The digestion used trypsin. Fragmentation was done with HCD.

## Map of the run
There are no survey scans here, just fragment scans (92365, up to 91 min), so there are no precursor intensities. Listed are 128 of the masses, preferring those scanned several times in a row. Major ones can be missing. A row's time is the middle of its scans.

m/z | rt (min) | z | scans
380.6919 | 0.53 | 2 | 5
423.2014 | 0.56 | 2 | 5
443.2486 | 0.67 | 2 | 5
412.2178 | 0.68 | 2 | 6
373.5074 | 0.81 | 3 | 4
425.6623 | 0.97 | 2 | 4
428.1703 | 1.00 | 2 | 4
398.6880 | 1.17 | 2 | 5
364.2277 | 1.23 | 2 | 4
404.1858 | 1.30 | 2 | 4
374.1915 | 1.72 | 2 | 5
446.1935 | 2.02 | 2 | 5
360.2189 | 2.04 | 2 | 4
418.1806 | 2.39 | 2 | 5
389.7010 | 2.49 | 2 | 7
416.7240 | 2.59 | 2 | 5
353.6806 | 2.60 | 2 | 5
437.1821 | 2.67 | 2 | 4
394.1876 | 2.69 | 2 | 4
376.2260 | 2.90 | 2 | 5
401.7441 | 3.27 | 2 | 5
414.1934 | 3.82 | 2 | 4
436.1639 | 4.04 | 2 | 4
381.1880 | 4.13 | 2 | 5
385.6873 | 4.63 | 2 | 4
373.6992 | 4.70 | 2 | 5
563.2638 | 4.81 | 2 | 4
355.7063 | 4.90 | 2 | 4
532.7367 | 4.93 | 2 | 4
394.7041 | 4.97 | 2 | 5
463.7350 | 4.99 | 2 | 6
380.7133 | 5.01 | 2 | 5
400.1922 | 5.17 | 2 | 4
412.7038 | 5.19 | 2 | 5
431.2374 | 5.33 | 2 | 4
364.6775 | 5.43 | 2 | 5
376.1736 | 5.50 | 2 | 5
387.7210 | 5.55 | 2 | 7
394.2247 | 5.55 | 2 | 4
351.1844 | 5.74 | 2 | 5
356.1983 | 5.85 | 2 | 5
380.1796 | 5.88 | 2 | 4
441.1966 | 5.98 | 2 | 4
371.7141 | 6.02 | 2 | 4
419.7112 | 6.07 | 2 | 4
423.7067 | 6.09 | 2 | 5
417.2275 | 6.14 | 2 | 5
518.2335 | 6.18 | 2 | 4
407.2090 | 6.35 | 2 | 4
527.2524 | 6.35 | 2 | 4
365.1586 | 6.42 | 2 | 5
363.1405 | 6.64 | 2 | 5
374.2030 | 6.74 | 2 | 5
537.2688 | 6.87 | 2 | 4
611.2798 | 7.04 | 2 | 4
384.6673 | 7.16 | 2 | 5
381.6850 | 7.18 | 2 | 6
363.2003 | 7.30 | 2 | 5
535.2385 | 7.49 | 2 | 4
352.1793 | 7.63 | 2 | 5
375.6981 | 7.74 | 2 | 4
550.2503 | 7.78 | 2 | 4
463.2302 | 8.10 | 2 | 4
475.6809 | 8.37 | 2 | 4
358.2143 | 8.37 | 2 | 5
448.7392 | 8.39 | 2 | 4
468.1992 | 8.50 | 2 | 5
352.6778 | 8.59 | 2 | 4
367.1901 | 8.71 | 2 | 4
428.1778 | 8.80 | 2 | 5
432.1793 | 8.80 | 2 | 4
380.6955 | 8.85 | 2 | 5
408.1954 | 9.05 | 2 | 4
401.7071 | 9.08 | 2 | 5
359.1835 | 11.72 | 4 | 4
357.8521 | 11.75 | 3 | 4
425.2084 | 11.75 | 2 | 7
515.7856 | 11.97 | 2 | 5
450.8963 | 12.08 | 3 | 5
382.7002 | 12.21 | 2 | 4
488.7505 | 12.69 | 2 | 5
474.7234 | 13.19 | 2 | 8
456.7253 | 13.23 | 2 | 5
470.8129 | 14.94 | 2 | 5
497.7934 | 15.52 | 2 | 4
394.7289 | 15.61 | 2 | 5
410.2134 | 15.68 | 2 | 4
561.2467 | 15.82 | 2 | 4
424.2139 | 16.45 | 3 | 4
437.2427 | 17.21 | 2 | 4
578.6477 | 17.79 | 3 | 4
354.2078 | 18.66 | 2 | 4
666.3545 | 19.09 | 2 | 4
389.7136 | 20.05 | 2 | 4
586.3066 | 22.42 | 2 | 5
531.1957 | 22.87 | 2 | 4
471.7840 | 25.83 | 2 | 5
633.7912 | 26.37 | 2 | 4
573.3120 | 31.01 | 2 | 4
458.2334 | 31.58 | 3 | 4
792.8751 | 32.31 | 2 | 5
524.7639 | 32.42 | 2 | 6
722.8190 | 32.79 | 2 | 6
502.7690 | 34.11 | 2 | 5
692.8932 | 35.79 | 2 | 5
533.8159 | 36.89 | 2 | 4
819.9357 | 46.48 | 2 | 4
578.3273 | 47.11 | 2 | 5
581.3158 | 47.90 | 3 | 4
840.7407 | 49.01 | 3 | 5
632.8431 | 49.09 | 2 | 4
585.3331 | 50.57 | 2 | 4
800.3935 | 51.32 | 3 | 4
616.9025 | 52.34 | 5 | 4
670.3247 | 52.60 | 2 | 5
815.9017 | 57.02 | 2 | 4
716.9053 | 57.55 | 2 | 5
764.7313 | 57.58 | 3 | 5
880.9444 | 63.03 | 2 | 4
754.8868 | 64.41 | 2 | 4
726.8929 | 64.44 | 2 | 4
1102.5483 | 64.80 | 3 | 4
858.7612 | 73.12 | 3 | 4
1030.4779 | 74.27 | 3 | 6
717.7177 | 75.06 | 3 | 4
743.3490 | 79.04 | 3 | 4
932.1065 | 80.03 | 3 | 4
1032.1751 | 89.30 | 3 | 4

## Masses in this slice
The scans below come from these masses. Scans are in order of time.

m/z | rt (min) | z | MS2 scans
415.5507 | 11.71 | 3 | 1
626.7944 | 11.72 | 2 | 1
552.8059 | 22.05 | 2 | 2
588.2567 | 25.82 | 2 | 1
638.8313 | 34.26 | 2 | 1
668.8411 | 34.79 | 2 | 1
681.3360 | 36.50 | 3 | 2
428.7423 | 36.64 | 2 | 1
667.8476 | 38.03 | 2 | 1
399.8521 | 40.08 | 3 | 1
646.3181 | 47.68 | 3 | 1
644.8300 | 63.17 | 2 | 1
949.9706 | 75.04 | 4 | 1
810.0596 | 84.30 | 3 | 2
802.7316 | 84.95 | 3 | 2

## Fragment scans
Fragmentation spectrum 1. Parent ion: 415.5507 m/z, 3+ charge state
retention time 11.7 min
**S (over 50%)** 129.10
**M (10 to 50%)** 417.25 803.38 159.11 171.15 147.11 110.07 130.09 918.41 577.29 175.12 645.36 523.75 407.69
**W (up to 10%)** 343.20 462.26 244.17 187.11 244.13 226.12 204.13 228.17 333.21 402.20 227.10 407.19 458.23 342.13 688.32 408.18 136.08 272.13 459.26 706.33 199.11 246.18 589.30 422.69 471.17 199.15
Identified fragments: y_1+ +K at 147.11; y_2+ +V at 246.18; y_3+ +S at 333.21; y_4+ +E at 462.26; y_5+ +D at 577.29; y_6+ +E at 706.33; y_7+ +P at 803.38; y_7++ at 402.20; y_8+ +D at 918.41; y_9++ +K at 523.75; b_2+ +VV at 199.15; y_1-H2O+ at 129.10; y_1-NH3+ at 130.09; y_2-H2O+ at 228.17; y_6-H2O+ at 688.32; a_2+ at 171.15; int(DPE) at 342.13; int(VKD) at 343.20; int(PEDE) at 471.17
Match: VVKDPEDESVK
Confidence: very strong
Also possible: none

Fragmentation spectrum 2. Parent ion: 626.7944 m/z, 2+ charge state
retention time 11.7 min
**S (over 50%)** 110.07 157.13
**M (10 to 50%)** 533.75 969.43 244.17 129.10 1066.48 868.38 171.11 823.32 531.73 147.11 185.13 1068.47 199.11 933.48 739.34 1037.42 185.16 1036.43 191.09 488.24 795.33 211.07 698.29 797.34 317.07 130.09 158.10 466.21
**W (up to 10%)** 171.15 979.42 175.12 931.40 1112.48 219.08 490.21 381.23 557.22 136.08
Identified fragments: y_1+ +K at 147.11; y_4+ +PDE at 488.24; y_7+ +GDH at 797.34; y_10+ +GDV at 1068.47; b_2+ +IA at 185.13; y_1-H2O+ at 129.10; y_1-NH3+ at 130.09; a_2+ at 157.13; H immonium at 110.07
Match: IAGDVGDHPDEK
Confidence: strong
Also possible: none

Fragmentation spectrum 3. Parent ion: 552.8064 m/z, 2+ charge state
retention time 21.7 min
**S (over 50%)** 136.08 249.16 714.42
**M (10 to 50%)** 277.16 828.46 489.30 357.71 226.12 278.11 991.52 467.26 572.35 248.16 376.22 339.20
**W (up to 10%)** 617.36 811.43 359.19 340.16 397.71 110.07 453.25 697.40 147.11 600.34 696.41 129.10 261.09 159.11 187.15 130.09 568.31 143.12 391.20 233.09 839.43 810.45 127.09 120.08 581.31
Identified fragments: y_1+ +K at 147.11; y_2+ +T at 248.16; y_3+ +Q at 376.22; y_4+ +L at 489.30; y_5+ +Q at 617.36; y_6+ +P at 714.42; y_6++ at 357.71; y_7+ +N at 828.46; y_8+ +Y at 991.52; b_2+ +IY at 277.16; b_3+ +N at 391.20; y_1-H2O+ at 129.10; y_1-NH3+ at 130.09; y_3-NH3+ at 359.19; y_5-NH3+ at 600.34; y_6-H2O+ at 696.41; y_7-H2O+ at 810.45; y_7-NH3+ at 811.43; a_2+ at 249.16; int(PQ) at 226.12; int(YN) at 278.11; int(PQL) at 339.20; int(NPQ) at 340.16; int(NPQL) at 453.25; int(PQLQ) at 467.26; int(PQLQT) at 568.31; Y immonium at 136.08
Match: IYNPQLQTK
Confidence: very strong
Also possible: none

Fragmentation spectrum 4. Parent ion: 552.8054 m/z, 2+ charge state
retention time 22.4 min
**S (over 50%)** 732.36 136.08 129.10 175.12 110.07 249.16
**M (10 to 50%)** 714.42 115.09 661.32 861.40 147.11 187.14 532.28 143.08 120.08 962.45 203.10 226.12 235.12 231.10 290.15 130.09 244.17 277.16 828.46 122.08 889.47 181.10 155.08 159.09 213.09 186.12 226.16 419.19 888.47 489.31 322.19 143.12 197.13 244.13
The same precursor as scan 3. Shared peaks include that scan's b_2+, y_1+, y_4+, y_6+ and y_7+.
Identified fragments: y_1+ +K at 147.11; y_4+ +LQT at 489.31; y_6+ +PQ at 714.42; y_7+ +N at 828.46; b_2+ +IY at 277.16; y_1-H2O+ at 129.10; y_1-NH3+ at 130.09; a_2+ at 249.16; Y immonium at 136.08
Match: IYNPQLQTK
Confidence: very strong
Also possible: none

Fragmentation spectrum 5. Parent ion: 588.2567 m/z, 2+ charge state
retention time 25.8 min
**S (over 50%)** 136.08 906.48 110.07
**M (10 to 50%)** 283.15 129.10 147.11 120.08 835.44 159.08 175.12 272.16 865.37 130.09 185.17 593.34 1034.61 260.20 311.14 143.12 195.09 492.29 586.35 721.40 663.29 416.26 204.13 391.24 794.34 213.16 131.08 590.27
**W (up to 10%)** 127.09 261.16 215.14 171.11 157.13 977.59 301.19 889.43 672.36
Identified fragments: y_1+ +K at 147.11; y_2+ +G at 204.13; y_6+ at 663.29; y_7+ +M at 794.34; y_8+ +A at 865.37; b_2+ +YF at 311.14; y_1-H2O+ at 129.10; y_1-NH3+ at 130.09; a_2+ at 283.15; F immonium at 120.08; Y immonium at 136.08
Match: YFAMTDENGK
Confidence: very strong
Also possible: none

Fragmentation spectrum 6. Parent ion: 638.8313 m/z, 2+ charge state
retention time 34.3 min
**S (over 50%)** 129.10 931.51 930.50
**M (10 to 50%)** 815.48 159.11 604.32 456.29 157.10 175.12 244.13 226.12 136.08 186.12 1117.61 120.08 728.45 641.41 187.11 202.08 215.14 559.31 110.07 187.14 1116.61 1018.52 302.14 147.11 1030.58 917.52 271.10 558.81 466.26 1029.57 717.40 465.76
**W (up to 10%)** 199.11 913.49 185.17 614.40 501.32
Identified fragments: y_1+ +K at 147.11; y_5+ at 604.32; y_6+ +L at 717.40; y_8+ +SL at 917.52; b_2+ +SN at 202.08; y_1-H2O+ at 129.10; b_3-H2O+ at 271.10
Match: SNSASLLPTMQK
Confidence: strong
Also possible: none

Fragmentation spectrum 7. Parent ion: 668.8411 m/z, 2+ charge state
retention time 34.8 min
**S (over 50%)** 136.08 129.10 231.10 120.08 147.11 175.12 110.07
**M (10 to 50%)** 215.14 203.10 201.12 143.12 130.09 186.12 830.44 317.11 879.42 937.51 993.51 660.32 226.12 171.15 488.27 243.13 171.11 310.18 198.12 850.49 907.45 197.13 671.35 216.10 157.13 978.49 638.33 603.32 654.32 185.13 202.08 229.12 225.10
Identified fragments: y_1+ +K at 147.11; y_5+ at 603.32; y_7+ +NL at 830.44; y_8+ +Y at 993.51; b_2+ +TE at 231.10; y_1-H2O+ at 129.10; y_1-NH3+ at 130.09; a_2+ at 203.10; Y immonium at 136.08
Match: TELYNLDNQVK
Confidence: very strong
Also possible: none

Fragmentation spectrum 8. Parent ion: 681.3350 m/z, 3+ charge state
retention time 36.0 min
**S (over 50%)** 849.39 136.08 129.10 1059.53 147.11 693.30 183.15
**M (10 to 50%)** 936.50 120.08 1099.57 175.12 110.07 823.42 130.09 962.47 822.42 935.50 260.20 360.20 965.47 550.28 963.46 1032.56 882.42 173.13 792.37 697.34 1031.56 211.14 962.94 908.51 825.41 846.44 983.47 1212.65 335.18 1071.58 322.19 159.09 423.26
Identified fragments: y_1+ +R at 175.12; y_3+ +NA at 360.20; y_6+ +SMD at 693.30; y_7+ +V at 792.37; y_8+ +G at 849.39; y_9+ +I at 962.47; y_10+ +P at 1059.53; b_3+ +ALH at 322.19; b_6+ +GGN at 550.28; b_7+ +F at 697.34; b_8+ +Q at 825.41; b_9+ +G at 882.42; b_10+ +T at 983.47; b_10-H2O+ at 965.47; int(PI-CO) at 183.15; int(PI) at 211.14; H immonium at 110.07; F immonium at 120.08
Match: ALHGGNFQGTPIGVSMDNAR
Confidence: very strong
Also possible: none

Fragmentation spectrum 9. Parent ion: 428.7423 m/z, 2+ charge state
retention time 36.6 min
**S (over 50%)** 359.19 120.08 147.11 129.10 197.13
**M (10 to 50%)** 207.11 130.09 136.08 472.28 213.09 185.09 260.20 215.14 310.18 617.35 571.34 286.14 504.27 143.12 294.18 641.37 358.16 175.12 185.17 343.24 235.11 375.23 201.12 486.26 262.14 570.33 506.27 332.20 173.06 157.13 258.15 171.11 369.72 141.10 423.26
Identified fragments: y_1+ +K at 147.11; y_2+ +D at 262.14; y_3+ +P at 359.19; y_4+ +L at 472.28; y_5+ +V at 571.34; b_2+ +DG at 173.06; b_3+ +L at 286.14; y_1-H2O+ at 129.10; y_1-NH3+ at 130.09; a_3+ at 258.15
Match: DGLVLPDK
Confidence: very strong
Also possible: none

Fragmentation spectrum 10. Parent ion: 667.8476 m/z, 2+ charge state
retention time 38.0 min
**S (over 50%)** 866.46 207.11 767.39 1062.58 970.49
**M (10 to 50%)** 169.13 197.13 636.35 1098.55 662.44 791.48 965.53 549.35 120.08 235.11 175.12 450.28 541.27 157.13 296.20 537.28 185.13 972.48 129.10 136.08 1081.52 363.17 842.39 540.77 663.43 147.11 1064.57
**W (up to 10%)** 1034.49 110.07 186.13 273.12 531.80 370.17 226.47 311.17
Identified fragments: y_1+ +R at 175.12; y_4+ +QAY at 537.28; y_5+ +V at 636.35; y_6+ +M at 767.39; y_7+ +V at 866.46; y_8+ +V at 965.53; y_9+ +P at 1062.58; y_9++ at 531.80; b_3+ +ASN at 273.12; b_4+ +P at 370.17; int(PVV) at 296.20; int(NPV) at 311.17; int(QAY) at 363.17; Y immonium at 136.08
Match: ASNPVVMVQAYR
Confidence: very strong
Also possible: none

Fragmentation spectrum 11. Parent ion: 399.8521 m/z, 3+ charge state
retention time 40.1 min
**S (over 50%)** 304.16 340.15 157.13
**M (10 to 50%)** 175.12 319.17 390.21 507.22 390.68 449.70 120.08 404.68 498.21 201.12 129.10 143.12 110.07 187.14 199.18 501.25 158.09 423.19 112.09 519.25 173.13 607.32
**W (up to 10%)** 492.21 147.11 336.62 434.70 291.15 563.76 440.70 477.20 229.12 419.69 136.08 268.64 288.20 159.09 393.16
Identified fragments: y_1+ +R at 175.12; y_3+ +GS at 319.17; y_4+ +A at 390.21; y_5+ +E at 519.25; y_6++ +D[+37.9469] at 336.62; y_7++ +I at 393.16; y_8++ +L at 449.70; y_9++ +D at 507.22; y_10++ +I at 563.76; y_1-NH3+ at 158.09; y_5-H2O+ at 501.25; y_8-H2O++ at 440.70; y_9-H2O++ at 498.21; a_2+ at 157.13; int(ID-CO) at 201.12; int(ID) at 229.12; R-NH3 immonium at 112.09
Match: AIDLIDEAGSR with a calcium ion in place of two protons (+37.947 Da); the site is not settled
Confidence: strong
Also possible: none

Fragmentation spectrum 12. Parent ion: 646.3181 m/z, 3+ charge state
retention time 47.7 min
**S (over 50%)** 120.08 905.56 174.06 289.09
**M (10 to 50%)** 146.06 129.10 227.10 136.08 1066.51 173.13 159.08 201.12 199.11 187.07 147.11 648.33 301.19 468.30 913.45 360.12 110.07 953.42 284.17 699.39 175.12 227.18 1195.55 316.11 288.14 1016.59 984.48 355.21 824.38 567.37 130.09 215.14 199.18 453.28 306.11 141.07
Identified fragments: y_1+ +K at 147.11; y_2+ +H at 284.17; y_3+ +A at 355.21; y_4+ +L at 468.30; y_8+ at 905.56; y_8++ at 453.28; b_1+ +[+42.0106]-M at 174.06; b_2+ +D at 289.09; b_3+ +A at 360.12; y_1-H2O+ at 129.10; y_1-NH3+ at 130.09; y_9-NH3+ at 1016.59; a_1+ at 146.06; int(DAE) at 316.11; H immonium at 110.07
Match: [+42.0106]-MDAEEGTQQPQLVLAHK
Confidence: very strong
Also possible: none

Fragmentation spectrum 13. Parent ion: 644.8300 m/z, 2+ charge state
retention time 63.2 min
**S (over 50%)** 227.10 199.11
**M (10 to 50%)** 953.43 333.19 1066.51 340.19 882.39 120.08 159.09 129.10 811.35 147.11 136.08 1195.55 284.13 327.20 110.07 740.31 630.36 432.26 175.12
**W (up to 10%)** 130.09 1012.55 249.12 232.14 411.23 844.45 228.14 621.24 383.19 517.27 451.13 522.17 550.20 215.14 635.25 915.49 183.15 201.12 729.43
Identified fragments: y_1+ +R at 175.12; y_2+ +G at 232.14; y_5+ +LGD at 517.27; y_6+ +I at 630.36; y_7+ +V at 729.43; y_8+ +D at 844.45; y_9+ +A at 915.49; y_10+ +P at 1012.55; a_2+ at 249.12; F immonium at 120.08
Match: EFPADVILGDGR
Confidence: very strong
Also possible: none

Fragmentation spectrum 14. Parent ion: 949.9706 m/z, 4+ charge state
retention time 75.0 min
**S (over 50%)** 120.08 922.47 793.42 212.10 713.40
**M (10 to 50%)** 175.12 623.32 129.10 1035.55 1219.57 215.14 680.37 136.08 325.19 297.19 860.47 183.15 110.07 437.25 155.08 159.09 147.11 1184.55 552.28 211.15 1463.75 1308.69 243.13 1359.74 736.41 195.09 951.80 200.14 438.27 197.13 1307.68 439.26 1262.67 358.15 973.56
Identified fragments: y_1+ +R at 175.12; y_3+ +YV at 437.25; y_4+ +D at 552.28; y_5+ +A at 623.32; y_6+ +I at 736.41; y_7+ +G at 793.42; y_8+ +E at 922.47; y_9+ +I at 1035.55; y_12+ +GGL at 1262.67; y_13+ +P at 1359.74; y_13++ at 680.37; b_2+ +EI at 243.13; a_2+ at 215.14; int(PG) at 155.08; int(PGG) at 212.10; int(PGGL) at 325.19; int(WNG) at 358.15; H immonium at 110.07; Y immonium at 136.08; W immonium at 159.09
Match: EITGVLYHESTHVWQWNGNGGAPGGLIEGIADYVR as its M+1 isotope
Confidence: very weak
Also possible: EITGVLYHESTHVWQWN[+0.9840]GNGGAPGGLIEGIADYVR - very weak; EITGVLYHESTHVWQWNGN[+0.9840]GGAPGGLIEGIADYVR - very weak

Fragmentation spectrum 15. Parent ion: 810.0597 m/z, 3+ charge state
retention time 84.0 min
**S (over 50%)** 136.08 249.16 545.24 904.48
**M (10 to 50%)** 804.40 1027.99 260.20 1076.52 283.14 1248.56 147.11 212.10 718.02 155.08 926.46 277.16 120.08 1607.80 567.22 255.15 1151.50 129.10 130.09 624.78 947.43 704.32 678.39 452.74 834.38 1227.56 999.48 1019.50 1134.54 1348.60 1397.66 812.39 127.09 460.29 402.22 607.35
Identified fragments: y_1+ +K at 147.11; y_2+ +L at 260.20; y_5+ +FAE at 607.35; y_6+ +A at 678.39; y_8+ +PE at 904.48; y_8++ at 452.74; y_9+ +D at 1019.50; y_11+ +AD[+21.9819] at 1227.56; y_13+ +GL at 1397.66; y_15+ +PL at 1607.80; y_15++ at 804.40; y_19++ at 999.48; y_20++ +G at 1027.99; y_21++ +P at 1076.52; y_21+++ at 718.02; b_2+ +IY at 277.16; y_1-H2O+ at 129.10; y_1-NH3+ at 130.09; a_2+ at 249.16; int(PG-CO) at 127.09; int(PG) at 155.08; int(PGG) at 212.10; int(PGGA) at 283.14; int(PGGAFD) at 545.24; F immonium at 120.08; Y immonium at 136.08
Match: IYPGGAFDPLGLADDPEAFAELK + a sodium ion in place of a proton (+21.982 Da) (site open)
Confidence: strong
Also possible: none

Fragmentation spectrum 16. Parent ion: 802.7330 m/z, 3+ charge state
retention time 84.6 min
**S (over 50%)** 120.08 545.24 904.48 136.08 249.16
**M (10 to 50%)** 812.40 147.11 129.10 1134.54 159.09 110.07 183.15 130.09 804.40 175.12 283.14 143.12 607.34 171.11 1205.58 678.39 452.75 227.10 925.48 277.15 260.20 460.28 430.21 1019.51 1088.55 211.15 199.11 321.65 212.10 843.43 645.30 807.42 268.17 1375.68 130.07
Compared with scan 15, the neutral mass is about 21.98 Da lighter. The peaks in common include scan 15's b_2+, y_1+, y_2+, y_5+, y_6+, y_8+, y_8++ and y_9+. Moved by the same mass: that scan's y_11+ to 1205.58, y_13+ to 1375.68.
Identified fragments: y_1+ +K at 147.11; y_2+ +L at 260.20; y_4+ +AE at 460.28; y_5+ +F at 607.34; y_6+ +A at 678.39; y_7+ +E at 807.42; y_8+ +P at 904.48; y_8++ at 452.75; y_9+ +D at 1019.51; y_10+ +D at 1134.54; y_11+ +A at 1205.58; y_13+ +GL at 1375.68; b_2+ +IY at 277.15; b_11+ at 1088.55; y_1-H2O+ at 129.10; y_1-NH3+ at 130.09; a_2+ at 249.16; int(LG-CO) at 143.12; int(LG) at 171.11; int(PL-CO) at 183.15; int(PE-CO) at 199.11; int(PL) at 211.15; int(PGG) at 212.10; int(PE) at 227.10; int(PLG) at 268.17; int(PGGA) at 283.14; int(PGGAF) at 430.21; int(PGGAFD) at 545.24; int(PEAFAE) at 645.30; F immonium at 120.08; Y immonium at 136.08
Match: IYPGGAFDPLGLADDPEAFAELK
Confidence: very strong
Also possible: none

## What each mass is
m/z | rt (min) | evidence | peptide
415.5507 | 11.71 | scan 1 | VVKDPEDESVK
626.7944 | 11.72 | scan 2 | IAGDVGDHPDEK
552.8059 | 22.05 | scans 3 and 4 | IYNPQLQTK
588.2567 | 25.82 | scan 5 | YFAMTDENGK
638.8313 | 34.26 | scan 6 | SNSASLLPTMQK
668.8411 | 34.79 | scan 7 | TELYNLDNQVK
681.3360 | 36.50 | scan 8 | ALHGGNFQGTPIGVSMDNAR
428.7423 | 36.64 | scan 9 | DGLVLPDK
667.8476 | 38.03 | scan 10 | ASNPVVMVQAYR
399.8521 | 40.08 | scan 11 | AIDLIDEAGSR with a calcium ion in place of two protons (+37.947 Da) (unlocalised)
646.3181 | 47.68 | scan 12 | [+42.0106]-MDAEEGTQQPQLVLAHK
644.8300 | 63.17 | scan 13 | EFPADVILGDGR
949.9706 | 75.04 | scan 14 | EITGVLYHESTHVWQWNGNGGAPGGLIEGIADYVR as its M+1 isotope (only a guess)
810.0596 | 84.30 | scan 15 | IYPGGAFDPLGLADDPEAFAELK and a sodium ion in place of a proton (+21.982 Da), position not fixed by the fragments
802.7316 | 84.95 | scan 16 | IYPGGAFDPLGLADDPEAFAELK